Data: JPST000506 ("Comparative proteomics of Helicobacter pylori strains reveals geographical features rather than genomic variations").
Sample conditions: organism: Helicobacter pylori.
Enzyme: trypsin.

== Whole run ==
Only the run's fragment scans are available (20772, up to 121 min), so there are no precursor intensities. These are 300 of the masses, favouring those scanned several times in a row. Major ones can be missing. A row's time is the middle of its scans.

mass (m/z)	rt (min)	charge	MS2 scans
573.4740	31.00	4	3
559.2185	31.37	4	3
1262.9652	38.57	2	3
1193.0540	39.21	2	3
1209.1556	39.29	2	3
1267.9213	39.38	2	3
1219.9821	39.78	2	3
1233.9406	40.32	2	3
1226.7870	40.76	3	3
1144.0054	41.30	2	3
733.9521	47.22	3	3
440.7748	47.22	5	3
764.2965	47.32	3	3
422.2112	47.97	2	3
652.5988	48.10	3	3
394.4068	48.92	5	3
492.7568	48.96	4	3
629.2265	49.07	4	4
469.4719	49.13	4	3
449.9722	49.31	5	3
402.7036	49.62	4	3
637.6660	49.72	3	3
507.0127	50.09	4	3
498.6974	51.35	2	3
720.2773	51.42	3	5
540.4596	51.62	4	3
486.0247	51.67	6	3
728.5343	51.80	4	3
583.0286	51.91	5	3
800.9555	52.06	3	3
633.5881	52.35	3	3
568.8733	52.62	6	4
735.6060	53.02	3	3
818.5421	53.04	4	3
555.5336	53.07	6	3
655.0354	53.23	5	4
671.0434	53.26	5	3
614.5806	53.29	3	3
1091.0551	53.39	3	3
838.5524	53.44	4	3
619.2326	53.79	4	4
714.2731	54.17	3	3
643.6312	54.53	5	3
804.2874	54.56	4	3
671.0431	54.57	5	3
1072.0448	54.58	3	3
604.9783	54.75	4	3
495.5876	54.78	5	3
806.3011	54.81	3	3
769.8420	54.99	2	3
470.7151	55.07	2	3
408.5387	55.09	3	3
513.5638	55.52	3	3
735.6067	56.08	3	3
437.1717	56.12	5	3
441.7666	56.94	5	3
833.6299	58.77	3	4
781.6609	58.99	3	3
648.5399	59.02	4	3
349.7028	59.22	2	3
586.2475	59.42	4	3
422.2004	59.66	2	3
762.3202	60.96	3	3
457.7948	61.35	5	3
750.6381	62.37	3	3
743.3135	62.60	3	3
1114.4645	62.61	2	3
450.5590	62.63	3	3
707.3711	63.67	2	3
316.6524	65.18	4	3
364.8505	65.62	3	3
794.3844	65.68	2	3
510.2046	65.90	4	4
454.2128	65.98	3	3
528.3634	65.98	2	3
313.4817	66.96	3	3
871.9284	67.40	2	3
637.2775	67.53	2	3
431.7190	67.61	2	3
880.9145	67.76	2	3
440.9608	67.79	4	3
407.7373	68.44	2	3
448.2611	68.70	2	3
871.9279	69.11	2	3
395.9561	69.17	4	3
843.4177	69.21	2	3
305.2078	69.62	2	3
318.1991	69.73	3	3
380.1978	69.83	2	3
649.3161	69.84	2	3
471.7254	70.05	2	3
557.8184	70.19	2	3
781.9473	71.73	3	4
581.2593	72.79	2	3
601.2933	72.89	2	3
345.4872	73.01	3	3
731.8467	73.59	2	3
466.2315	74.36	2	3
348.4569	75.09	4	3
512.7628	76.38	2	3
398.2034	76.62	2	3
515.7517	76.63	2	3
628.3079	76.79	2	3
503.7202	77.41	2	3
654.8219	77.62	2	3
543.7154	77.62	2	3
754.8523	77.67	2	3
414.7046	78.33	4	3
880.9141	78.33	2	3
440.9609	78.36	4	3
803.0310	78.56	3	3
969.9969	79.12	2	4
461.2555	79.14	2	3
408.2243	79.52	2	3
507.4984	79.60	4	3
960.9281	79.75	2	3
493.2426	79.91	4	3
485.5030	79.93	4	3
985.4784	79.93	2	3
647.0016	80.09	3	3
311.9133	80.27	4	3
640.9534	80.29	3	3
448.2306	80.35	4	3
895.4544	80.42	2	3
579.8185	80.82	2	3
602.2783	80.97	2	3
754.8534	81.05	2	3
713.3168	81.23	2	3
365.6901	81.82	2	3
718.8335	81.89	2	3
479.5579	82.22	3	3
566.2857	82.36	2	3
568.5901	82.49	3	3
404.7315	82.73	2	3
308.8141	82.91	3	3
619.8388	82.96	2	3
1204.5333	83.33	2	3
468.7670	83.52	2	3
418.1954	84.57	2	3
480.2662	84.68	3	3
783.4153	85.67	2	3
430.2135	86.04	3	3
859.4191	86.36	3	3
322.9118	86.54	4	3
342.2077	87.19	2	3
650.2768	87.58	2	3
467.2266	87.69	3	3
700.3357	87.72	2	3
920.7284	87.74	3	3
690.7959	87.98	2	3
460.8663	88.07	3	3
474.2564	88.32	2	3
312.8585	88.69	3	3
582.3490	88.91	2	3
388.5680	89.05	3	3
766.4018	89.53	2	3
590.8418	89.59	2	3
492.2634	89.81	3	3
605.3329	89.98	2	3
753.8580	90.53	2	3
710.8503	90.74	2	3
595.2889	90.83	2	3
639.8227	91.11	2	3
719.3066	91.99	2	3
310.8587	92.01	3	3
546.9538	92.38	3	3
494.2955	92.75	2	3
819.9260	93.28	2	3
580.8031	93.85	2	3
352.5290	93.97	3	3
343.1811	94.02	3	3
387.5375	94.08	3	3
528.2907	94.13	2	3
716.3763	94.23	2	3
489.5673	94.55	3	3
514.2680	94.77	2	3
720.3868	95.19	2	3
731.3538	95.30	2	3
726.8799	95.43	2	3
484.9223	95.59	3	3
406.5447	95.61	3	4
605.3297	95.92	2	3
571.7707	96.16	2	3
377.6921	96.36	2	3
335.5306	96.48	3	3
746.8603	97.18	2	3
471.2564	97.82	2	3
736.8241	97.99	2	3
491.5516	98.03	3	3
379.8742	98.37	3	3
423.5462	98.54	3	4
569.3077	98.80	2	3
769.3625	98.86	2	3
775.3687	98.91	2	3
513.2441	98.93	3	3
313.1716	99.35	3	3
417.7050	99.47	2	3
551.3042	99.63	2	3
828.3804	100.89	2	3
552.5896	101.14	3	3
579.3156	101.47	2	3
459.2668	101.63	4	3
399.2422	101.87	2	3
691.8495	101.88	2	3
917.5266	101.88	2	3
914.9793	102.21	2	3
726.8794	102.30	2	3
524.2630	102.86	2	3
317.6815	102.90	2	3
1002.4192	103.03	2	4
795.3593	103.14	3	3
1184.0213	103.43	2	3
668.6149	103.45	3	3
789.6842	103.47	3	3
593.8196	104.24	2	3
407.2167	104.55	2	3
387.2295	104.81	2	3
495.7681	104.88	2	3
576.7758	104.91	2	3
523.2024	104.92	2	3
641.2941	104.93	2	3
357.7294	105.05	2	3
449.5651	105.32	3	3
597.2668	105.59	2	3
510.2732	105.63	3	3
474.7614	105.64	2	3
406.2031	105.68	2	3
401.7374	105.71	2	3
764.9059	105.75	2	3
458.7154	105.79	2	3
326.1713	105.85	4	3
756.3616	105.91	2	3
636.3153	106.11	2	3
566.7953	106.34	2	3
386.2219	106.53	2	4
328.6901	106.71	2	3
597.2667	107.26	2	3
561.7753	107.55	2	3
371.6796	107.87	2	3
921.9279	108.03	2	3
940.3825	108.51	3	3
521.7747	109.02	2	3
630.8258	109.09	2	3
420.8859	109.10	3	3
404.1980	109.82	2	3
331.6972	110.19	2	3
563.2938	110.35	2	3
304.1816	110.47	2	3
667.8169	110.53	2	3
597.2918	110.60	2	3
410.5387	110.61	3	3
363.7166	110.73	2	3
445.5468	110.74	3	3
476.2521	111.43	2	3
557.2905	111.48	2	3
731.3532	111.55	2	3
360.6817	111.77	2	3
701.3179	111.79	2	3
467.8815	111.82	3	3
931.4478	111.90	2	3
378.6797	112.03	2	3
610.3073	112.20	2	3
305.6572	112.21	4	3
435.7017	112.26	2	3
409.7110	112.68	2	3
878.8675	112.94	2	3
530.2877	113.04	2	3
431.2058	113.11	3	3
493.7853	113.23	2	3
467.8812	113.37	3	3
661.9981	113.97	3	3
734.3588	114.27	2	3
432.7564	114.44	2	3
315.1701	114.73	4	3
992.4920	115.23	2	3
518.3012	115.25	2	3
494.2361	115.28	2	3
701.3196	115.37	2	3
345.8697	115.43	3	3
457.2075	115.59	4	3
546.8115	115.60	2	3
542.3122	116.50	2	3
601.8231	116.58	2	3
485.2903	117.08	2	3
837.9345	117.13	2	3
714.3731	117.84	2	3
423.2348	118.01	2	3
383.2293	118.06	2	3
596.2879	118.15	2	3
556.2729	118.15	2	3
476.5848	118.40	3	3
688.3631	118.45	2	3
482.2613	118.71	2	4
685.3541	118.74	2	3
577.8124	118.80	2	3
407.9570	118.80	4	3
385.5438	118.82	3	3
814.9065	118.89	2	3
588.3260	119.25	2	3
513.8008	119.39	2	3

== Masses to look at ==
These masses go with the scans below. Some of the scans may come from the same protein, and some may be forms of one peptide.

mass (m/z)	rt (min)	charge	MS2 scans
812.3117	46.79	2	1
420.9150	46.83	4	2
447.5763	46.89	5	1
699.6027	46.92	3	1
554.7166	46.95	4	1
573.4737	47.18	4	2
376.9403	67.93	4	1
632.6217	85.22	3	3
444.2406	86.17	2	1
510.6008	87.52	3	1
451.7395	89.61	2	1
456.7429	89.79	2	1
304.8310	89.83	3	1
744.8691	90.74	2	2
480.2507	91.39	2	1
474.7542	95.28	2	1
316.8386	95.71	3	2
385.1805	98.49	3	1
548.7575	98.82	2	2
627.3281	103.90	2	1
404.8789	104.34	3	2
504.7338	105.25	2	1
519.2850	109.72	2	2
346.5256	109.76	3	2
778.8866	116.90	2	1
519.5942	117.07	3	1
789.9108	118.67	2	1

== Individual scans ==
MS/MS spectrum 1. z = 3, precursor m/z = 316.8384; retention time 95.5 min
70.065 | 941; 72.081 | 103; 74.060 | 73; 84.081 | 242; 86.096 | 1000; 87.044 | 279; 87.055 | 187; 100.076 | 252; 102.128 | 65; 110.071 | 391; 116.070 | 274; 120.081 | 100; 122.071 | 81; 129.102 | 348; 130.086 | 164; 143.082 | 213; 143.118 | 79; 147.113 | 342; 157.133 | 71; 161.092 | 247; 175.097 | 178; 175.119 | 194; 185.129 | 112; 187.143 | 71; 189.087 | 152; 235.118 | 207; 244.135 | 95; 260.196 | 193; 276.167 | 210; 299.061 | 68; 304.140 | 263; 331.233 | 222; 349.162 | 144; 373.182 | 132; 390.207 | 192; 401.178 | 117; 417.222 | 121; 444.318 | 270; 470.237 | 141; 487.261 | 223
Peak annotations: 175.12 (y1); 276.17 (y2); 390.21 (y3); 487.26 (y4); 244.14 (y4^2+); 349.16 (b3); 373.18 (y3-NH3); 470.24 (y4-NH3); 87.06 (a1); 235.12 (internal PH); 70.07 (imm P); 74.06 (imm T); 86.10 (imm L/I); 110.07 (imm H)
Likeliest peptide: [Carbamidomethyl]-GPHLPNTR
Probability: 0.55
Other candidates: GPH[Carbamidomethyl]LPNTR - 0.15
The fragments leave the site open.
Source protein: Threonine--tRNA ligase (thrS, P56071), if the peptide is right

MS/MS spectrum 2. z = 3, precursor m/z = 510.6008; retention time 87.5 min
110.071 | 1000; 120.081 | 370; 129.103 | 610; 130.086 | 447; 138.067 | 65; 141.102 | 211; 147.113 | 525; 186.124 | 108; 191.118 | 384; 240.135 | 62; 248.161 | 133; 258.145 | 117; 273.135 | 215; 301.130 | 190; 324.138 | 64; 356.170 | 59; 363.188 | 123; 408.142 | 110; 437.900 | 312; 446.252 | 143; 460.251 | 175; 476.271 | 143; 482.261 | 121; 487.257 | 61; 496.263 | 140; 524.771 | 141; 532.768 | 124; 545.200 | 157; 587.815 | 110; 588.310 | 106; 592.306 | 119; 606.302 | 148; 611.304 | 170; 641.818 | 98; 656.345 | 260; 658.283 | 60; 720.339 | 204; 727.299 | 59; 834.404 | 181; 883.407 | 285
Peak annotations: 147.11 (y1); 248.16 (y2); 482.26 (y4); 611.30 (y5); 587.82 (y9^2+); 656.35 (y10^2+); 437.90 (y10^3+); 356.17 (b3); 460.25 (b7^2+); 524.77 (b8^2+); 606.30 (b9^2+); 641.82 (b10^2+); 129.10 (y1-H2O); 130.09 (y1-NH3); 191.12 (a2); 110.07 (imm H); 120.08 (imm F)
Likeliest peptide: AFHKQLH[Carbamidomethyl]EYATK
Probability: 0.60
Other candidates: AFHK[Carbamidomethyl]QLHEYATK - 0.10
The fragments leave the site open.
Source protein: DUF1104 domain-containing protein (F7218_05370, A0A7K1P0Q4), if the peptide is right

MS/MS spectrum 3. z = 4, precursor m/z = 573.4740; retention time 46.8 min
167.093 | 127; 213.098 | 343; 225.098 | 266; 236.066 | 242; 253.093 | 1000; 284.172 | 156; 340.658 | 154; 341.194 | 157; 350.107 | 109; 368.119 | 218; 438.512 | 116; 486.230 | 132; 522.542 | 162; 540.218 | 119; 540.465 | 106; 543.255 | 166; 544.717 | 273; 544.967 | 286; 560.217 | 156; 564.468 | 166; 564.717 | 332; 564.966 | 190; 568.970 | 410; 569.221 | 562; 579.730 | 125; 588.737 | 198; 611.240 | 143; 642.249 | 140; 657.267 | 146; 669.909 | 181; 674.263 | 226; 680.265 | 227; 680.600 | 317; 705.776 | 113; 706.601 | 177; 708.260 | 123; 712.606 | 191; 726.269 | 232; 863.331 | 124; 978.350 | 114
Peak annotations: 213.10 (y1); 341.19 (y2); 543.26 (y4); 340.66 (y5^2+); 588.74 (y9^2+); 657.27 (y10^2+); 438.51 (y10^3+); 522.54 (y12^3+); 680.27 (y16^3+); 544.72 (y17^4+); 253.09 (b2); 368.12 (b3); 611.24 (b5); 726.27 (b6); 863.33 (b7); 978.35 (b8); 579.73 (y9-H2O^2+); 705.78 (y11-H2O^2+); 350.11 (b3-H2O); 708.26 (b6-H2O); 225.10 (a2); 568.97 (prec-H2O^4+); 569.22 (prec-NH3^4+); 544.97 (y17^4+ isotope); 680.60 (y16^3+ isotope)
Likeliest peptide: DHDDKDHDHHDEDHSDKH[Carbamidomethyl]
Probability: 0.60
Other candidates: DHDDKDHDHHDEDH[Carbamidomethyl]SDKH - 0.10
The fragments leave the site open.
Source protein: DUF1104 domain-containing protein (F7218_05370, A0A7K1P0Q4), if the peptide is right

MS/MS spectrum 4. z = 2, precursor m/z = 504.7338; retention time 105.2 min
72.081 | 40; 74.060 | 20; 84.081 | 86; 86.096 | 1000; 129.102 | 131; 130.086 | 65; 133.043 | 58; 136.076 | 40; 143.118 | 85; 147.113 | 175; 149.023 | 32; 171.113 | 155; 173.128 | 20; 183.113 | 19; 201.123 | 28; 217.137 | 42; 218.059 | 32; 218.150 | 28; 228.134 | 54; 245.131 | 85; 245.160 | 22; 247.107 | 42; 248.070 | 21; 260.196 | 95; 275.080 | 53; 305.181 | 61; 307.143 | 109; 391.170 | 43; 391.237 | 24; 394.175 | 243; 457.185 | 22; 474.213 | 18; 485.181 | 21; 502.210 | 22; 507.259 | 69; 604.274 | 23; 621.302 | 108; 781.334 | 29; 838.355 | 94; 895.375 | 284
Peak annotations: 147.11 (y1); 307.14 (y2); 394.18 (y3); 507.26 (y4); 621.30 (y5); 781.33 (y6); 391.17 (y6^2+); 838.36 (y7); 895.38 (y8); 171.11 (b2); 228.13 (b3); 502.21 (b5); 129.10 (y1-H2O); 130.09 (y1-NH3); 604.27 (y5-NH3); 485.18 (b5-NH3); 143.12 (a2); 474.21 (a5); 173.13 (internal LS-CO); 183.11 (internal LS-H2O); 201.12 (internal LS); 218.06 (internal GC[Carbamidomethyl]); 248.07 (internal SC[Carbamidomethyl]); 275.08 (internal C[Carbamidomethyl]N); 84.08 (imm K-NH3); 86.10 (imm L/I); 133.04 (imm C(cam))
Likeliest peptide: LGGC[Carbamidomethyl]NLSC[Carbamidomethyl]K
Probability: 0.99
Other candidates: none
Source protein: 7-carboxy-7-deazaguanine synthase (queE, A0AAE7P5H8)

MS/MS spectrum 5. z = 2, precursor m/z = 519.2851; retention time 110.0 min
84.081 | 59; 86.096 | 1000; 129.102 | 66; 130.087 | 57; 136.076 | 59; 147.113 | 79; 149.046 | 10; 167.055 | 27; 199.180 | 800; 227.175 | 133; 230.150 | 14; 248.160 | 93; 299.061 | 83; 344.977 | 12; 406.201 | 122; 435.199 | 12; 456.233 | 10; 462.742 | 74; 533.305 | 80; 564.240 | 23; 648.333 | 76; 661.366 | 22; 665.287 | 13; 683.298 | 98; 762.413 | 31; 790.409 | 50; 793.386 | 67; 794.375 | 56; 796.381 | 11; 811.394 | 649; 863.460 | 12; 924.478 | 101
Peak annotations: 147.11 (y1); 248.16 (y2); 533.31 (y4); 648.33 (y5); 811.39 (y6); 406.20 (y6^2+); 924.48 (y7); 462.74 (y7^2+); 227.18 (b2); 661.37 (b5); 790.41 (b6); 129.10 (y1-H2O); 130.09 (y1-NH3); 230.15 (y2-H2O); 793.39 (y6-H2O); 794.38 (y6-NH3); 199.18 (a2); 762.41 (a6); 435.20 (internal YDR); 564.24 (internal YDRE); 84.08 (imm K-NH3); 86.10 (imm L/I); 136.08 (imm Y)
Likeliest peptide: LIYDRETK
Probability: 0.99
Other candidates: none
Source protein: RNA-binding protein (HG562_02800, A0A083YF93)

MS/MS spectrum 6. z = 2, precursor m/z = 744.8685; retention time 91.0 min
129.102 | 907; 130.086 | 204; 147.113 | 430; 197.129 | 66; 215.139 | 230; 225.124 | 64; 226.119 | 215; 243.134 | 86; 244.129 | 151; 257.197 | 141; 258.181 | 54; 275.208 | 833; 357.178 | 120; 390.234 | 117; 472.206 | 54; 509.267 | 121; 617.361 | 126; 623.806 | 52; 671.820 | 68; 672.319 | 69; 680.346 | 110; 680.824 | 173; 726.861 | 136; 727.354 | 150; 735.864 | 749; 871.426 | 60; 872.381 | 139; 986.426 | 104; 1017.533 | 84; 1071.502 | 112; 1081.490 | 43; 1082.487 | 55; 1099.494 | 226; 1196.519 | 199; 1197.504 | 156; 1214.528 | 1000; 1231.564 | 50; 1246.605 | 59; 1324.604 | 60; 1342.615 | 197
Peak annotations: 147.11 (y1); 275.21 (y2); 390.23 (y3); 617.36 (y5); 1017.53 (y8); 509.27 (y8^2+); 1246.61 (y10); 623.81 (y10^2+); 680.35 (y11^2+); 243.13 (b2); 357.18 (b3); 472.21 (b4); 872.38 (b7); 986.43 (b8); 1099.49 (b9); 1214.53 (b10); 1342.62 (b11); 671.82 (b11^2+); 129.10 (y1-H2O); 130.09 (y1-NH3); 257.20 (y2-H2O); 258.18 (y2-NH3); 225.12 (b2-H2O); 1081.49 (b9-H2O); 1082.49 (b9-NH3); 1196.52 (b10-H2O); 1197.50 (b10-NH3); 1324.60 (b11-H2O); 215.14 (a2); 1071.50 (a9); 735.86 (prec-H2O^2+); 244.13 (internal DK); 672.32 (b11^2+ isotope)
Likeliest peptide: ELNDERDNIDKK
Probability: 0.99
Other candidates: none
Source protein: Thioredoxin fold domain-containing protein (F7218_06865, A0A0L0PRJ9)

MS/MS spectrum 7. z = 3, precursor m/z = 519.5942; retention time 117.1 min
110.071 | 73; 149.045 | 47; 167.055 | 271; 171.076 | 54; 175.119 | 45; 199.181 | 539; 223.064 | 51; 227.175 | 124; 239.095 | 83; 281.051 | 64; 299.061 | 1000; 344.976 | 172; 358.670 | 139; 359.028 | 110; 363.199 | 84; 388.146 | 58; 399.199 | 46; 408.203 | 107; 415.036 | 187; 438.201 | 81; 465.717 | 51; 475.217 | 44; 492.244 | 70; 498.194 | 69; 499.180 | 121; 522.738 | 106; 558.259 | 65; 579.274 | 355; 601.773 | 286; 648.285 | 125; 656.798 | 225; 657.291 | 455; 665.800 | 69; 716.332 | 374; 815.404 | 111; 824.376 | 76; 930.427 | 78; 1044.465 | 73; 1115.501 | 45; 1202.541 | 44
Peak annotations: 175.12 (y1); 363.20 (y3); 492.24 (y4); 579.27 (y5); 716.33 (y6); 358.67 (y6^2+); 815.40 (y7); 408.20 (y7^2+); 930.43 (y8); 465.72 (y8^2+); 1044.47 (y9); 522.74 (y9^2+); 1115.50 (y10); 558.26 (y10^2+); 1202.54 (y11); 601.77 (y11^2+); 665.80 (y12^2+); 227.18 (b2); 475.22 (y4-NH3); 399.20 (y7-H2O^2+); 656.80 (y12-H2O^2+); 657.29 (y12-NH3^2+); 199.18 (a2); 388.15 (internal SAND); 110.07 (imm H)
Likeliest peptide: LIQSANDVHSETSR
Probability: 0.99
Other candidates: none
Source protein: Flagellar hook-associated protein FlgL (flgL, A0ABD7CBN3)

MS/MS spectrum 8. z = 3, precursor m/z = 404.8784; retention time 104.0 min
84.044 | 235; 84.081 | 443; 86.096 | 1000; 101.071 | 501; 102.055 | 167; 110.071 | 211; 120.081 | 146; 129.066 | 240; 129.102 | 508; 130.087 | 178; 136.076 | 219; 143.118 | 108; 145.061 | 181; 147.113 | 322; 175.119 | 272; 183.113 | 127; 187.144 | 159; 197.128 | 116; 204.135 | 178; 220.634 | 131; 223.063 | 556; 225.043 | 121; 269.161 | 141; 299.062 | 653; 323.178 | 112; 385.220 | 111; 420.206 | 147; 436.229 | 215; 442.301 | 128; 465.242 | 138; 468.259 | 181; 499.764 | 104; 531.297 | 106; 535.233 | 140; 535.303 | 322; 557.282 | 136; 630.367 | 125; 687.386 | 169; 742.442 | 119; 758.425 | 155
Peak annotations: 147.11 (y1); 204.14 (y2); 420.21 (y4); 535.23 (y5); 499.76 (y9^2+); 557.28 (y10^2+); 468.26 (b4); 129.10 (y1-H2O); 130.09 (y1-NH3); 84.04 (imm E-H2O); 84.08 (imm K-NH3); 86.10 (imm L/I); 102.06 (imm E)
Likeliest peptide: VDRPPIDSEGK
Probability: 0.99
Other candidates: none
Source protein: Flagellar hook-associated protein FlgL (flgL, A0ABD7CBN3)

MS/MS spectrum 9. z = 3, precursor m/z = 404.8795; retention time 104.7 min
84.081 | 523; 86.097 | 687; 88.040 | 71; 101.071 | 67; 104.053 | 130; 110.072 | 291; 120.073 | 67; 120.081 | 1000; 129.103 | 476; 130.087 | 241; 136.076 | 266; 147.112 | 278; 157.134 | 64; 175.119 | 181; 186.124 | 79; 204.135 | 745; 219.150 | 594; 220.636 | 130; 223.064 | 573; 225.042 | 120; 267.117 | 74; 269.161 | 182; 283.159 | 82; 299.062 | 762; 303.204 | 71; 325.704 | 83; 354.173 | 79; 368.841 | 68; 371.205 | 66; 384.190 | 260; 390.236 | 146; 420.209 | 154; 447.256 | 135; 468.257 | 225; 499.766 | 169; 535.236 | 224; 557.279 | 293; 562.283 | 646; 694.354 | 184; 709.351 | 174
Same precursor as scan 8. Recurring here: that scan's b4, y1, y2, y4, y5, y9^2+ and y10^2+.
Peak annotations: 147.11 (y1); 204.14 (y2); 420.21 (y4); 535.24 (y5); 499.77 (y9^2+); 557.28 (y10^2+); 371.21 (b3); 468.26 (b4); 283.16 (b5^2+); 129.10 (y1-H2O); 130.09 (y1-NH3); 186.12 (y2-H2O); 354.17 (b3-NH3); 84.08 (imm K-NH3); 86.10 (imm L/I); 88.04 (imm D)
Likeliest peptide: VDRPPIDSEGK
Probability: 0.99
Other candidates: none
Source protein: Flagellar hook-associated protein FlgL (flgL, A0ABD7CBN3)

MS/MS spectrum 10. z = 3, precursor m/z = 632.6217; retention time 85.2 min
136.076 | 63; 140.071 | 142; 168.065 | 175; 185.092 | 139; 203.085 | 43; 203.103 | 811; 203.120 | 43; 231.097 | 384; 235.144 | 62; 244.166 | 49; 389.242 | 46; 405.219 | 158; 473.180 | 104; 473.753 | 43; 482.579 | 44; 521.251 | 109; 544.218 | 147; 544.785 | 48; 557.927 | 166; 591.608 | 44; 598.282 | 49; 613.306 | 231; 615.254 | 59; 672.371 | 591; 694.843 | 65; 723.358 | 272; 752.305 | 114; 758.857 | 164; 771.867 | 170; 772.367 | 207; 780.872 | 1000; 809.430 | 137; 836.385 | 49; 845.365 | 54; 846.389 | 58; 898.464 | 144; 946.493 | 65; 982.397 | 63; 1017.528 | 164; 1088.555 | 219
Peak annotations: no assignments
Likeliest peptide: none found

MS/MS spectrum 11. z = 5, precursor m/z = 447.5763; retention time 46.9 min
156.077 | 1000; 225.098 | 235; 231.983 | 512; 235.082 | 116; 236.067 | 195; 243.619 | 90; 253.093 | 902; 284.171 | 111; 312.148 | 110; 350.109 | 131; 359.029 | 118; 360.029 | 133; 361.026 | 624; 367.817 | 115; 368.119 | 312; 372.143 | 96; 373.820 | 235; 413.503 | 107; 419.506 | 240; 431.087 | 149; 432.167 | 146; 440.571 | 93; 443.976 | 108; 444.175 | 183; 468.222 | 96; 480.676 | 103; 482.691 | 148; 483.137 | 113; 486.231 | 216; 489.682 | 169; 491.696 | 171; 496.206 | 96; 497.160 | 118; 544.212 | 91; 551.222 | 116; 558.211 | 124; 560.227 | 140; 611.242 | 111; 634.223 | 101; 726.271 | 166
Peak annotations: 156.08 (y1); 284.17 (y2); 486.23 (y4); 243.62 (y4^2+); 312.15 (y5^2+); 491.70 (y8^2+); 560.23 (y9^2+); 373.82 (y9^3+); 419.51 (y10^3+); 253.09 (b2); 368.12 (b3); 611.24 (b5); 726.27 (b6); 432.17 (b7^2+); 489.68 (b8^2+); 558.21 (b9^2+); 468.22 (y4-H2O); 482.69 (y8-H2O^2+); 551.22 (y9-H2O^2+); 235.08 (b2-H2O); 350.11 (b3-H2O); 480.68 (b8-H2O^2+); 225.10 (a2); 443.98 (prec-H2O^5+); 444.18 (prec-NH3^5+); 497.16 (internal HDED)
Likeliest peptide: DHDDKDHDHHDEDHSDKH
Probability: 0.99
Other candidates: none
Source protein: DUF1104 domain-containing protein (F7218_05370, A0A7K1P0Q4)

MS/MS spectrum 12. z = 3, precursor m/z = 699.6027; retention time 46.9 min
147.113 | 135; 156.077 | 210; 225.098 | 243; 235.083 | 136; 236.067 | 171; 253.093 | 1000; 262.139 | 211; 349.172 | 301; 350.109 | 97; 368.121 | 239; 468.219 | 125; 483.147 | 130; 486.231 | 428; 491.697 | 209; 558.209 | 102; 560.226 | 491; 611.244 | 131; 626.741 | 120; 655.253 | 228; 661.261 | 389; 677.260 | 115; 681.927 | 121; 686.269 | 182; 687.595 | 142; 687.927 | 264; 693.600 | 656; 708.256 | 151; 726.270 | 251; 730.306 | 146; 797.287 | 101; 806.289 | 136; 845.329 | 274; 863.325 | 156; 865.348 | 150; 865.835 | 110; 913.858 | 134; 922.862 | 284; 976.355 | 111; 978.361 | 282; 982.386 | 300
Against scan 11, the neutral mass is about 137.06 Da lighter. Recurring here: scan 11's b2, b3, b5, b6 and b9^2+. Moved by the same mass, divided by the ion's charge: scan 11's y2 to 147.11 (y1 here), y4 to 349.17 (y3 here), y9^2+ to 491.70 (y8^2+ here).
Peak annotations: 147.11 (y1); 262.14 (y2); 349.17 (y3); 486.23 (y4); 730.31 (y6); 845.33 (y7); 982.39 (y8); 491.70 (y8^2+); 560.23 (y9^2+); 686.27 (y11^2+); 865.35 (y14^2+); 922.86 (y15^2+); 661.26 (y16^3+); 253.09 (b2); 368.12 (b3); 483.15 (b4); 611.24 (b5); 726.27 (b6); 863.33 (b7); 978.36 (b8); 558.21 (b9^2+); 626.74 (b10^2+); 806.29 (b13^2+); 468.22 (y4-H2O); 677.26 (y11-H2O^2+); 913.86 (y15-H2O^2+); 235.08 (b2-H2O); 350.11 (b3-H2O); 708.26 (b6-H2O); 797.29 (b13-H2O^2+); 225.10 (a2); 693.60 (prec-H2O^3+)
Likeliest peptide: DHDDKDHDHHDEDHSDK
Probability: 0.99
Other candidates: none
Source protein: DUF1104 domain-containing protein (F7218_05370, A0A7K1P0Q4)

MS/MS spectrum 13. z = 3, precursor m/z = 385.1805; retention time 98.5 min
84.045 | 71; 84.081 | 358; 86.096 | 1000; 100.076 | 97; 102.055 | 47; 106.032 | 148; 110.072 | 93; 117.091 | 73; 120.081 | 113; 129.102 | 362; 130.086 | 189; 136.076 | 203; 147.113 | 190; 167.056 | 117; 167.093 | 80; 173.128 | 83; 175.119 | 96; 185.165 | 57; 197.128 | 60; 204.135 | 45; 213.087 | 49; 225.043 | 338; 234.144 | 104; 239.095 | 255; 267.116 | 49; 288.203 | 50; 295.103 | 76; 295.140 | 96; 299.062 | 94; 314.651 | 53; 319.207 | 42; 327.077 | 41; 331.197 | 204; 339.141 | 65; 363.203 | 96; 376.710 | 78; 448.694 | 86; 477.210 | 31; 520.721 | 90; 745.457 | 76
Peak annotations: 147.11 (y1); 448.69 (y6^2+); 477.21 (y7^2+); 520.72 (y8^2+); 129.10 (y1-H2O); 130.09 (y1-NH3); 173.13 (a2); 339.14 (internal SGH[Carbamidomethyl]); 84.08 (imm K-NH3); 86.10 (imm L/I); 110.07 (imm H); 136.08 (imm Y)
Likeliest peptide: ISGH[Carbamidomethyl]YDNYK
Probability: 0.55
Other candidates: ISGHYD[Carbamidomethyl]NYK - 0.10
The fragments leave the site open.
Source protein: Threonine--tRNA ligase (thrS, P56071), if the peptide is right

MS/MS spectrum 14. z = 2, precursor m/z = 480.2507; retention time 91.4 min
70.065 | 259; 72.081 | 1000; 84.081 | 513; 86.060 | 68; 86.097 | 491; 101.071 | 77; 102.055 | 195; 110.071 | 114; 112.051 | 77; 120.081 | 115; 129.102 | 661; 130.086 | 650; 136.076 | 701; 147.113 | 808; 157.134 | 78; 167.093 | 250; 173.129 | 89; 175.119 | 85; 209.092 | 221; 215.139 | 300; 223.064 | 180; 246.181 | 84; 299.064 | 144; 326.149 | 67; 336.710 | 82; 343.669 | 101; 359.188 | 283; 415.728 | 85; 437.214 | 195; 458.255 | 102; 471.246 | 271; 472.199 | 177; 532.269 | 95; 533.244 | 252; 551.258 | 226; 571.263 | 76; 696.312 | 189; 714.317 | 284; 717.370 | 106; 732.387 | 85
Peak annotations: 147.11 (y1); 246.18 (y2); 717.37 (y5); 359.19 (y5^2+); 415.73 (y6^2+); 437.21 (b3); 551.26 (b4); 714.32 (b5); 129.10 (y1-H2O); 130.09 (y1-NH3); 533.24 (b4-H2O); 696.31 (b5-H2O); 102.06 (a1); 215.14 (a2); 471.25 (prec-H2O^2+); 571.26 (internal H[Carbamidomethyl]NYV); 72.08 (imm V); 84.08 (imm K-NH3); 86.10 (imm L/I); 110.07 (imm H); 136.08 (imm Y)
Likeliest peptide: ELH[Carbamidomethyl]NYVK
Probability: 0.75
Other candidates: none
Source protein: Thioredoxin fold domain-containing protein (F7218_06865, A0A0L0PRJ9), if the peptide is right

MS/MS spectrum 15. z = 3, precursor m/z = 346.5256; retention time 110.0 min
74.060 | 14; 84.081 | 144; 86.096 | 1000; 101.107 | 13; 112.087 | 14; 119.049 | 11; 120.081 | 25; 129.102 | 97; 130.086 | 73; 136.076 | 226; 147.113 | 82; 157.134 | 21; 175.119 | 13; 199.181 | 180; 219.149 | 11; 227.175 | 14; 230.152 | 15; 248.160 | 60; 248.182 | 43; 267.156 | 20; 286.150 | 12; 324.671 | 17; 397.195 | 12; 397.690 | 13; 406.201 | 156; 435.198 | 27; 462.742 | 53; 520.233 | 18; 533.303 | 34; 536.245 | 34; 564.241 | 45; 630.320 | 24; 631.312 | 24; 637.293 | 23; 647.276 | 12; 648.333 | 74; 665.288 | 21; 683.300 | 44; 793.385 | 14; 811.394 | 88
The same neutral mass as scan 5, at another charge and at about the same time. Shared peaks include scan 5's b2, y1, y2, y4, y5, y6, y6^2+ and y7^2+.
Peak annotations: 147.11 (y1); 74.06 (y1^2+); 248.16 (y2); 533.30 (y4); 267.16 (y4^2+); 648.33 (y5); 324.67 (y5^2+); 811.39 (y6); 406.20 (y6^2+); 462.74 (y7^2+); 227.18 (b2); 129.10 (y1-H2O); 130.09 (y1-NH3); 230.15 (y2-H2O); 630.32 (y5-H2O); 793.39 (y6-H2O); 397.20 (y6-H2O^2+); 397.69 (y6-NH3^2+); 199.18 (a2); 286.15 (internal RE); 435.20 (internal YDR); 564.24 (internal YDRE); 84.08 (imm K-NH3); 86.10 (imm L/I); 101.11 (imm K); 112.09 (imm R-NH3); 136.08 (imm Y)
Likeliest peptide: LIYDRETK
Probability: 0.99
Other candidates: none
Source protein: RNA-binding protein (HG562_02800, A0A083YF93)

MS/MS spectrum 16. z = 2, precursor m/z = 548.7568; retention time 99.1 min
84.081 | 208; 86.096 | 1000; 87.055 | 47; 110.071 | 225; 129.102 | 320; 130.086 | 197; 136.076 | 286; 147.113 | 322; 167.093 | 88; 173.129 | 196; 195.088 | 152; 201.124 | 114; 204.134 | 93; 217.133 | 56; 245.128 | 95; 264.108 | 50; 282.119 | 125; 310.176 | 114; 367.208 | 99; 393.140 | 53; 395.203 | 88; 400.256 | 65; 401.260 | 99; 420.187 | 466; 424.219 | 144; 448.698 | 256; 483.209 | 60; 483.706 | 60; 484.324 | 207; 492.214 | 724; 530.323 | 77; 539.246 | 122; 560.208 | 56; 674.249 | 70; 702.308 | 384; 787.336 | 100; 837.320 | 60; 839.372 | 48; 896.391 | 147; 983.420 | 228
Peak annotations: 147.11 (y1); 310.18 (y2); 424.22 (y3); 539.25 (y4); 702.31 (y5); 839.37 (y6); 420.19 (y6^2+); 896.39 (y7); 448.70 (y7^2+); 983.42 (y8); 492.21 (y8^2+); 201.12 (b2); 395.20 (b4); 787.34 (b7); 129.10 (y1-H2O); 130.09 (y1-NH3); 483.21 (y8-H2O^2+); 483.71 (y8-NH3^2+); 173.13 (a2); 367.21 (a4); 167.09 (internal GH-CO); 195.09 (internal GH); 264.11 (internal SGH-H2O); 282.12 (internal SGH); 393.14 (internal YDN); 84.08 (imm K-NH3); 86.10 (imm L/I); 87.06 (imm N); 110.07 (imm H); 136.08 (imm Y)
Likeliest peptide: ISGHYDNYK
Probability: 0.99
Other candidates: none
Source protein: Threonine--tRNA ligase (thrS, P56071)

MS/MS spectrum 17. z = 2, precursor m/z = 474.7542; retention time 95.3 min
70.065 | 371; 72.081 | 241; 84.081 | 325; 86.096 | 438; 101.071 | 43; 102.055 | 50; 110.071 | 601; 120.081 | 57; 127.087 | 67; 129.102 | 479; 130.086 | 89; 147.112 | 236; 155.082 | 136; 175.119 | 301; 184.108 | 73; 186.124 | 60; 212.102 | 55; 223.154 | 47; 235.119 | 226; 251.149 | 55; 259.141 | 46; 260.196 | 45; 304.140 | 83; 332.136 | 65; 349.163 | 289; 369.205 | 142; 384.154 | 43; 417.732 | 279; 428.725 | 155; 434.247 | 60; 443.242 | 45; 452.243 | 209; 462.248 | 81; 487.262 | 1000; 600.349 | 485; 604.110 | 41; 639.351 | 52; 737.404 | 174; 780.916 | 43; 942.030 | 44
Peak annotations: 175.12 (y1); 487.26 (y4); 600.35 (y5); 737.40 (y6); 369.21 (y6^2+); 417.73 (y7^2+); 212.10 (b2); 349.16 (b3); 462.25 (b4); 259.14 (y2-NH3); 184.11 (a2); 434.25 (a4); 223.15 (internal HL-CO); 235.12 (internal PH); 251.15 (internal HL); 70.07 (imm P); 86.10 (imm L/I); 110.07 (imm H)
Likeliest peptide: [Carbamidomethyl]-GPHLPNTR
Probability: 0.85
Other candidates: none
Source protein: Threonine--tRNA ligase (thrS, P56071)

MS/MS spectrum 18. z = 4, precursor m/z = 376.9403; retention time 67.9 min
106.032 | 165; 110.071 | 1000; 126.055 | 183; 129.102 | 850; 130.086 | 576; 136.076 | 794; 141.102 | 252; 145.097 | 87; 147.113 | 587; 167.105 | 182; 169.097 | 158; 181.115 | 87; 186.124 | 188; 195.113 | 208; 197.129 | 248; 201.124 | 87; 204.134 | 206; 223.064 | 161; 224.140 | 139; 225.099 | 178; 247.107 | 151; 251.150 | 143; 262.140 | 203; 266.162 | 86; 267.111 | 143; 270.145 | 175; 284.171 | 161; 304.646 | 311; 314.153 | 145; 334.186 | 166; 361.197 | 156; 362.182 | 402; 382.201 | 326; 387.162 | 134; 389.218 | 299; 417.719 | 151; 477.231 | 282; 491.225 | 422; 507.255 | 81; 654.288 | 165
Peak annotations: 147.11 (y1); 262.14 (y2); 477.23 (y4); 382.20 (y6^2+); 417.72 (y7^2+); 129.10 (y1-H2O); 130.09 (y1-NH3); 224.14 (b2-H2O); 361.20 (b3-H2O); 362.18 (b3-NH3); 491.23 (b4-NH3); 654.29 (b5-NH3); 251.15 (internal LH); 110.07 (imm H); 136.08 (imm Y)
Likeliest peptide: QLHEYATK[Carbamidomethyl]NTDK
Probability: 0.40
Other candidates: none
Source protein: DUF1104 domain-containing protein (F7218_05370, A0A7K1P0Q4), if the peptide is right

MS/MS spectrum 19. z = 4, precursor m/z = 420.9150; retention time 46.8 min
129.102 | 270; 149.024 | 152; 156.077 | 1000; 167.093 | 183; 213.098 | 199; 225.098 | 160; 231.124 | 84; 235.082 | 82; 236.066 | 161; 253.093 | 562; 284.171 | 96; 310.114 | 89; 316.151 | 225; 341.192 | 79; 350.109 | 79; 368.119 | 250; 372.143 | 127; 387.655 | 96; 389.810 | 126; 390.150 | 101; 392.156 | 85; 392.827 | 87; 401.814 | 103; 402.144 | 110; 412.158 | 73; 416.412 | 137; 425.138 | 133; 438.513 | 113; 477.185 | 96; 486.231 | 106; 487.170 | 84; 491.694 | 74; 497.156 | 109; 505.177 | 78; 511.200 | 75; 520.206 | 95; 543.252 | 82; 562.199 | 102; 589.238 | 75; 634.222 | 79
Peak annotations: 156.08 (y1); 284.17 (y2); 486.23 (y4); 520.21 (y8^2+); 392.83 (y9^3+); 438.51 (y10^3+); 392.16 (y12^4+); 253.09 (b2); 368.12 (b3); 505.18 (b4); 511.20 (y8-H2O^2+); 235.08 (b2-H2O); 350.11 (b3-H2O); 487.17 (b4-H2O); 225.10 (a2); 477.19 (a4); 416.41 (prec-H2O^4+); 310.11 (internal DH[Carbamidomethyl]); 390.15 (internal HDH)
Likeliest peptide: DHDHHDEDH[Carbamidomethyl]SDKH
Probability: 0.15
Other candidates: DHDHH[Carbamidomethyl]DEDHSDKH - 0.15; DHDHHDEDHSDKH[Carbamidomethyl] - 0.10; DHDH[Carbamidomethyl]HDEDHSDKH - 0.05
The fragments leave the site open.
Source protein: DUF1104 domain-containing protein (F7218_05370, A0A7K1P0Q4), if the peptide is right

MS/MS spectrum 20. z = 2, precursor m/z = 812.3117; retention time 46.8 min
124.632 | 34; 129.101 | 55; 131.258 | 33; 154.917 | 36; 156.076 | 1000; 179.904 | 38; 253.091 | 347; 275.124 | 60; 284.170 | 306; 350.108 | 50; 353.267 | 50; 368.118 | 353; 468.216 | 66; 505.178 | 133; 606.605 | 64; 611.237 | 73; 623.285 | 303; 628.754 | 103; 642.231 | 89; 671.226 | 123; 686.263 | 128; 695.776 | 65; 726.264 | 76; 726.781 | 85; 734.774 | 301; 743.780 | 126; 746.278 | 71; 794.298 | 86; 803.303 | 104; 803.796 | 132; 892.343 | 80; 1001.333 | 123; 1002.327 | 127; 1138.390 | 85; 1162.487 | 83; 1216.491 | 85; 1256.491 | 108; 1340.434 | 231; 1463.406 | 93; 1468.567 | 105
Against scan 11, the neutral mass is about 610.24 Da lighter. Recurring here: that scan's b2, b3, y1 and y2.
Peak annotations: 156.08 (y1); 284.17 (y2); 623.29 (y5); 1256.49 (y10); 628.75 (y10^2+); 686.26 (y11^2+); 253.09 (b2); 368.12 (b3); 505.18 (b4); 642.23 (b5); 1001.33 (b8); 1138.39 (b9); 1340.43 (b11); 734.77 (b12^2+); 468.22 (y4-H2O); 746.28 (y12-NH3^2+); 350.11 (b3-H2O); 726.26 (b12-NH3^2+); 803.30 (prec-H2O^2+); 803.80 (prec-NH3^2+); 275.12 (internal HH); 1002.33 (b8 isotope)
Likeliest peptide: DHDHHDEDHSDKH
Probability: 0.99
Other candidates: none
Source protein: DUF1104 domain-containing protein (F7218_05370, A0A7K1P0Q4)

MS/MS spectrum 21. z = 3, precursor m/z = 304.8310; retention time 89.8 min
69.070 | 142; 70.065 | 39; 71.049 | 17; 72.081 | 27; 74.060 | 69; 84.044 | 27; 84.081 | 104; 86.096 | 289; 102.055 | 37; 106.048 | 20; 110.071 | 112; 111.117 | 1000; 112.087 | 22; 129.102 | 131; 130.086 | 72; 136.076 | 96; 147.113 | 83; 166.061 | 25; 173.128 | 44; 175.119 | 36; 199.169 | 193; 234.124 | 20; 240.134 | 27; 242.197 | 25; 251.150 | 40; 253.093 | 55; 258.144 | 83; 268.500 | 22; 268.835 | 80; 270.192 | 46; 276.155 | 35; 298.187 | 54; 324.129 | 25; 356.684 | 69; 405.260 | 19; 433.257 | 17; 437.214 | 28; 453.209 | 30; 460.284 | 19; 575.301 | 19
Peak annotations: 147.11 (y1); 74.06 (y1^2+); 276.16 (y2); 575.30 (y5); 356.68 (y6^2+); 453.21 (b4); 129.10 (y1-H2O); 130.09 (y1-NH3); 258.14 (y2-H2O); 173.13 (a2); 324.13 (internal HDA); 437.21 (internal LHDA); 84.04 (imm E-H2O); 84.08 (imm K-NH3); 86.10 (imm L/I); 102.06 (imm E); 110.07 (imm H)
Likeliest peptide: SLHDAIEK
Probability: 0.99
Other candidates: none
Source protein: Ni/Fe hydrogenase (BIZ48_03020, A0A1Q9J9Y9)

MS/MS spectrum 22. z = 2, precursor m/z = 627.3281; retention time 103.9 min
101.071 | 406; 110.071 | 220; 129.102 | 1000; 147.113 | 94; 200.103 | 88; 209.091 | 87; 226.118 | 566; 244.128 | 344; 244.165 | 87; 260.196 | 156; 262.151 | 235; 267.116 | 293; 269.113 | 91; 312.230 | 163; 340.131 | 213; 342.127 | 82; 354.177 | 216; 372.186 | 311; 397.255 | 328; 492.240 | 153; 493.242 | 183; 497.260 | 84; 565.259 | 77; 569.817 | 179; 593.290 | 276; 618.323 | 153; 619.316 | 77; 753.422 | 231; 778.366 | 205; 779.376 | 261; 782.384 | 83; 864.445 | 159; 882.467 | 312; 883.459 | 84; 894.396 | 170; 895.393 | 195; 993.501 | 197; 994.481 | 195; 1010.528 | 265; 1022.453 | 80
Peak annotations: 147.11 (y1); 260.20 (y2); 397.26 (y3); 753.42 (y6); 882.47 (y7); 1010.53 (y8); 569.82 (y9^2+); 244.13 (b2); 372.19 (b3); 129.10 (y1-H2O); 993.50 (y8-NH3); 226.12 (b2-H2O); 354.18 (b3-H2O); 618.32 (prec-H2O^2+); 101.07 (imm Q); 110.07 (imm H)
Likeliest peptide: DKQEIQDHLK
Probability: 0.99
Other candidates: none
Source protein: tRNA uridine 5-carboxymethylaminomethyl modification enzyme MnmG (mnmG, A0A7K1NYV0)

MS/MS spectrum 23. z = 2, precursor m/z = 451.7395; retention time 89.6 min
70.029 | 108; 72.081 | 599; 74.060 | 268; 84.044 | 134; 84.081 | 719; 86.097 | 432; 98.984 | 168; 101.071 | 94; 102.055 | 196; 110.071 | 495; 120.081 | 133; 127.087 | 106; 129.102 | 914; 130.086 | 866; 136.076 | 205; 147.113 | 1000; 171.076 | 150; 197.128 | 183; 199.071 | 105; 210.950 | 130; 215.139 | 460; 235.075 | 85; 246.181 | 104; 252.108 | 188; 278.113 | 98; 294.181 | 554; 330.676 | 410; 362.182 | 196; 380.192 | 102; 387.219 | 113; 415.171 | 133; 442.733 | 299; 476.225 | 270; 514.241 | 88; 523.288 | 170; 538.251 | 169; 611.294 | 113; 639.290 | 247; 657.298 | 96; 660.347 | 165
Peak annotations: 147.11 (y1); 246.18 (y2); 523.29 (y4); 660.35 (y5); 330.68 (y5^2+); 387.22 (y6^2+); 380.19 (b3); 657.30 (b5); 129.10 (y1-H2O); 130.09 (y1-NH3); 362.18 (b3-H2O); 476.23 (b4-H2O); 639.29 (b5-H2O); 102.06 (a1); 215.14 (a2); 442.73 (prec-H2O^2+); 252.11 (internal HN); 278.11 (internal NY); 415.17 (internal HNY); 514.24 (internal HNYV); 72.08 (imm V); 84.04 (imm E-H2O); 84.08 (imm K-NH3); 86.10 (imm L/I); 110.07 (imm H); 136.08 (imm Y)
Likeliest peptide: ELHNYVK
Probability: 0.98
Other candidates: none
Source protein: Thioredoxin fold domain-containing protein (F7218_06865, A0A0L0PRJ9)

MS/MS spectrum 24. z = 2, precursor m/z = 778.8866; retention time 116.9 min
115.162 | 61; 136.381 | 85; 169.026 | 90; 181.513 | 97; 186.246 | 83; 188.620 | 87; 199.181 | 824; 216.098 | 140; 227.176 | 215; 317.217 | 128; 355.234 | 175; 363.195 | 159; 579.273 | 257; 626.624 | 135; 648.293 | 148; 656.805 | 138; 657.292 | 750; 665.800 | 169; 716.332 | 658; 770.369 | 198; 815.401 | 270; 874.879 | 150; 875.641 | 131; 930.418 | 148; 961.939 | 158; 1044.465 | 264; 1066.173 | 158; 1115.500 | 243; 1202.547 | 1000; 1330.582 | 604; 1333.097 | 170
The same neutral mass as scan 7, in a different charge state and at about the same time. Shared peaks include that scan's y5, y6, y7, y8, y9, y10, y11 and y12^2+.
Peak annotations: 363.20 (y3); 579.27 (y5); 716.33 (y6); 815.40 (y7); 930.42 (y8); 1044.47 (y9); 1115.50 (y10); 1202.55 (y11); 1330.58 (y12); 665.80 (y12^2+); 227.18 (b2); 355.23 (b3); 656.81 (y12-H2O^2+); 657.29 (y12-NH3^2+); 199.18 (a2); 770.37 (prec-NH3^2+); 216.10 (internal QS)
Likeliest peptide: LIQSANDVHSETSR
Probability: 0.99
Other candidates: none
Source protein: Flagellar hook-associated protein FlgL (flgL, A0ABD7CBN3)

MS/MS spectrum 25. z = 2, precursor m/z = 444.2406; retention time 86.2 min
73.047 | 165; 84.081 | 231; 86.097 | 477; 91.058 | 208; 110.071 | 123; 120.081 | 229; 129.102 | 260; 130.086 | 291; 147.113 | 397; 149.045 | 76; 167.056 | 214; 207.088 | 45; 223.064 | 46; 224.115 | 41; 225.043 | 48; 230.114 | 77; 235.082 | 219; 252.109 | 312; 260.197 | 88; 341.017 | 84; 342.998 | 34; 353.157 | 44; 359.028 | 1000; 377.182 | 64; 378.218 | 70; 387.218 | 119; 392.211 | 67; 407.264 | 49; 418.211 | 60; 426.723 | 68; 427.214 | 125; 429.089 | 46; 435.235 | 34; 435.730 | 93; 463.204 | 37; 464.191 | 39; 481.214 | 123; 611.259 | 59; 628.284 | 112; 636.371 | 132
Peak annotations: 147.11 (y1); 260.20 (y2); 407.26 (y3); 636.37 (y5); 387.22 (y6^2+); 252.11 (b2); 353.16 (b3); 481.21 (b4); 628.28 (b5); 129.10 (y1-H2O); 130.09 (y1-NH3); 378.22 (y6-H2O^2+); 235.08 (b2-NH3); 463.20 (b4-H2O); 464.19 (b4-NH3); 611.26 (b5-NH3); 224.12 (a2); 435.24 (prec-H2O^2+); 435.73 (prec-NH3^2+); 230.11 (internal TQ); 377.18 (internal TQF); 84.08 (imm K-NH3); 86.10 (imm L/I); 110.07 (imm H); 120.08 (imm F)
Likeliest peptide: NHTQFIK
Probability: 0.99
Other candidates: none
Source protein: NADH-quinone oxidoreductase subunit J (HGK51_06070, A0ABD7CDG2)

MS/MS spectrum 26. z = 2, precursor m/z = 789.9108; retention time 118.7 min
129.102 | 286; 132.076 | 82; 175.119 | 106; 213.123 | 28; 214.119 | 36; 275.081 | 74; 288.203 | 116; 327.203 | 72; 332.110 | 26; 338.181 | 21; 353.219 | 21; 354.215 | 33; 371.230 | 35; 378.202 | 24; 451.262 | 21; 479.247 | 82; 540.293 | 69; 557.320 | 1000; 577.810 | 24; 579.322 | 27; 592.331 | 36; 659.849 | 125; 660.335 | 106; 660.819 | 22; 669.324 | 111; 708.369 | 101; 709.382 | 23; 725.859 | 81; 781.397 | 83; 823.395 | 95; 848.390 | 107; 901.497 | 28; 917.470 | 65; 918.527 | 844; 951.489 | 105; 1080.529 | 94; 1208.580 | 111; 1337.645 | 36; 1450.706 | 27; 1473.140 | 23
Peak annotations: 175.12 (y1); 338.18 (y2); 451.26 (y3); 579.32 (y4); 708.37 (y5); 823.40 (y6); 951.49 (y7); 1080.53 (y8); 1208.58 (y9); 1337.65 (y10); 669.32 (y10^2+); 1450.71 (y11); 725.86 (y11^2+); 371.23 (b3); 660.82 (y10-NH3^2+); 353.22 (b3-H2O); 781.40 (prec-NH3^2+)
Likeliest peptide: KLEQEKDEQLYR
Probability: 0.99
Other candidates: none
Source protein: Outer-membrane protein of the hefABC efflux system (hefA, A0A238GUZ6)

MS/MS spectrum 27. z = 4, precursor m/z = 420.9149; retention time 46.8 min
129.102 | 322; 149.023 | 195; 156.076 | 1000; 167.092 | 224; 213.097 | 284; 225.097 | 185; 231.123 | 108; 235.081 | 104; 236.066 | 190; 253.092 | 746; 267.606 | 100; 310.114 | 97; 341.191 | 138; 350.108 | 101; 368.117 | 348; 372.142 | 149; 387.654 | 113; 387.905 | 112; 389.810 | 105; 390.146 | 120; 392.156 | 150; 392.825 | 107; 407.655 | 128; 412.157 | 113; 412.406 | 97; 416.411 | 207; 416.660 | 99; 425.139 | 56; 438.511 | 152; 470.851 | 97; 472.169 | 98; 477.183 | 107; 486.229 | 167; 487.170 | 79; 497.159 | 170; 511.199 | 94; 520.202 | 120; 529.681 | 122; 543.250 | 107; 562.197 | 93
Peak annotations: 213.10 (y1); 341.19 (y2); 543.25 (y4); 520.20 (y8^2+); 392.83 (y9^3+); 438.51 (y10^3+); 392.16 (y12^4+); 253.09 (b2); 368.12 (b3); 511.20 (y8-H2O^2+); 235.08 (b2-H2O); 350.11 (b3-H2O); 487.17 (b4-H2O); 225.10 (a2); 416.41 (prec-H2O^4+); 416.66 (prec-NH3^4+); 497.16 (internal HDED)
Likeliest peptide: DHDHHDEDHSDKH[Carbamidomethyl]
Probability: 0.15
Other candidates: [Carbamidomethyl]-DHDHHDEDHSDKH - 0.15; DHDH[Carbamidomethyl]HDEDHSDKH - 0.15; DHDHHDEDHSDK[Carbamidomethyl]H - 0.10
The fragments leave the site open.
Source protein: DUF1104 domain-containing protein (F7218_05370, A0A7K1P0Q4), if the peptide is right

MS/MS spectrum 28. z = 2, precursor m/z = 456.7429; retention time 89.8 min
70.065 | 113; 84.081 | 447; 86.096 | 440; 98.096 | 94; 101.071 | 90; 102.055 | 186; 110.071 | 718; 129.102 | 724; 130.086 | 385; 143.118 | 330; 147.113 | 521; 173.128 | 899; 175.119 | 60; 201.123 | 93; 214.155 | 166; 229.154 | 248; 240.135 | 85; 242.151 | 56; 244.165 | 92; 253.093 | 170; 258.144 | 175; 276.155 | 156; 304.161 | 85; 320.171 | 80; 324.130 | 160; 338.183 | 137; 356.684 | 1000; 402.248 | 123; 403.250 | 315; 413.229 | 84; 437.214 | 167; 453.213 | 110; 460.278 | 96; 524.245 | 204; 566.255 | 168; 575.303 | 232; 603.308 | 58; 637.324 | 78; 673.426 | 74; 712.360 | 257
The same neutral mass as scan 21, in a different charge state and at about the same time. Shared peaks include that scan's b4, y1, y2, y5 and y6^2+.
Peak annotations: 147.11 (y1); 276.16 (y2); 460.28 (y4); 575.30 (y5); 712.36 (y6); 356.68 (y6^2+); 413.23 (y7^2+); 201.12 (b2); 338.18 (b3); 453.21 (b4); 524.25 (b5); 637.32 (b6); 129.10 (y1-H2O); 130.09 (y1-NH3); 258.14 (y2-H2O); 320.17 (b3-H2O); 173.13 (a2); 253.09 (internal HD); 324.13 (internal HDA); 437.21 (internal LHDA); 84.08 (imm K-NH3); 86.10 (imm L/I); 102.06 (imm E); 110.07 (imm H)
Likeliest peptide: SLHDAIEK
Probability: 0.99
Other candidates: none
Source protein: Ni/Fe hydrogenase (BIZ48_03020, A0A1Q9J9Y9)

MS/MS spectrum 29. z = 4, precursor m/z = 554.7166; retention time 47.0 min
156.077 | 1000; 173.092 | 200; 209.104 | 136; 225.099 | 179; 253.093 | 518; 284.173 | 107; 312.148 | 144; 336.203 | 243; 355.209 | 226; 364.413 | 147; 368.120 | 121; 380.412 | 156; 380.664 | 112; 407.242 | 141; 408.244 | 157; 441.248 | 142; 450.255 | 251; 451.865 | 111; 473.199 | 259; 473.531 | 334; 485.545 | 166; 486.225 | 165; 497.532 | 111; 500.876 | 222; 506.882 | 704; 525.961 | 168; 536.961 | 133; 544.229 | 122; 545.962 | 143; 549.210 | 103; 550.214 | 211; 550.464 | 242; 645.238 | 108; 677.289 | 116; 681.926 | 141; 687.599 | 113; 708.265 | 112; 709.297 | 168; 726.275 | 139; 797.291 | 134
Peak annotations: no assignments
Likeliest peptide: no confident match

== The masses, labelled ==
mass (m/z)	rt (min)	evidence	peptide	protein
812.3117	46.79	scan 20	DHDHHDEDHSDKH	DUF1104 domain-containing protein (A0A7K1P0Q4)
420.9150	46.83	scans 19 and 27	DHDHHDEDHSDKH[Carbamidomethyl] (only a guess)	DUF1104 domain-containing protein (A0A7K1P0Q4), if the peptide is right
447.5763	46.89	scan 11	DHDDKDHDHHDEDHSDKH	DUF1104 domain-containing protein (A0A7K1P0Q4)
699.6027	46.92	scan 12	DHDDKDHDHHDEDHSDK	DUF1104 domain-containing protein (A0A7K1P0Q4)
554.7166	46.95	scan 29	unknown	-
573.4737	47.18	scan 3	DHDDKDHDHHDEDHSDKH[Carbamidomethyl] (uncertain)	DUF1104 domain-containing protein (A0A7K1P0Q4), if the peptide is right
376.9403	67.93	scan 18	QLHEYATK[Carbamidomethyl]NTDK (only a guess)	DUF1104 domain-containing protein (A0A7K1P0Q4), if the peptide is right
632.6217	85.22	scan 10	unknown	-
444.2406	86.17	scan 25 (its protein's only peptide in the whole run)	NHTQFIK	NADH-quinone oxidoreductase subunit J (A0ABD7CDG2) (rests on one peptide)
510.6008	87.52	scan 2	AFHKQLH[Carbamidomethyl]EYATK (uncertain)	DUF1104 domain-containing protein (A0A7K1P0Q4), if the peptide is right
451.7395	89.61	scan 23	ELHNYVK	Thioredoxin fold domain-containing protein (A0A0L0PRJ9)
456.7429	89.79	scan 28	SLHDAIEK	Ni/Fe hydrogenase (A0A1Q9J9Y9)
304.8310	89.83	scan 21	SLHDAIEK	Ni/Fe hydrogenase (A0A1Q9J9Y9)
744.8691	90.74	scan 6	ELNDERDNIDKK	Thioredoxin fold domain-containing protein (A0A0L0PRJ9)
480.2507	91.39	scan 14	ELH[Carbamidomethyl]NYVK (uncertain)	Thioredoxin fold domain-containing protein (A0A0L0PRJ9), if the peptide is right
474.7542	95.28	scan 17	[Carbamidomethyl]-GPHLPNTR	thrS
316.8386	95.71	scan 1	[Carbamidomethyl]-GPHLPNTR (uncertain)	thrS, if the peptide is right
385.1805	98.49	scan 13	ISGH[Carbamidomethyl]YDNYK (uncertain)	thrS, if the peptide is right
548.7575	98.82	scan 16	ISGHYDNYK	thrS
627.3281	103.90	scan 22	DKQEIQDHLK	mnmG
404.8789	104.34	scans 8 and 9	VDRPPIDSEGK	flgL
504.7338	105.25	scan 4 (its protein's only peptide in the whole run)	LGGC[Carbamidomethyl]NLSC[Carbamidomethyl]K	queE (rests on one peptide)
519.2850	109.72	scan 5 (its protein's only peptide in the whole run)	LIYDRETK	RNA-binding protein (A0A083YF93) (rests on one peptide)
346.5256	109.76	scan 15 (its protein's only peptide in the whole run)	LIYDRETK	RNA-binding protein (A0A083YF93) (rests on one peptide)
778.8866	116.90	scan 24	LIQSANDVHSETSR	flgL
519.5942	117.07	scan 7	LIQSANDVHSETSR	flgL
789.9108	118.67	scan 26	KLEQEKDEQLYR	hefA

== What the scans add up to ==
- Scans 6 and 23: 2 peptides of Thioredoxin fold domain-containing protein (F7218_06865, A0A0L0PRJ9). These scans cover residues 47-58 and 104-110 of its 223 residues. Scan 14 may belong here too.
- Scans 7, 8, 9 and 24: 2 peptides of Flagellar hook-associated protein FlgL (flgL, A0ABD7CBN3). These scans cover residues 94-107 and 140-150 of its 828 residues.
- Scans 11, 12 and 20: 3 peptides of DUF1104 domain-containing protein (F7218_05370, A0A7K1P0Q4). These scans cover residues 139-156 of its 156 residues. Scans 2, 3, 18, 19 and 27 may belong here too.
- Scans 16 and 17: 2 peptides of Threonine--tRNA ligase (thrS, P56071). These scans cover residues 159-166 and 282-290 of its 612 residues. Scans 1 and 13 may belong here too.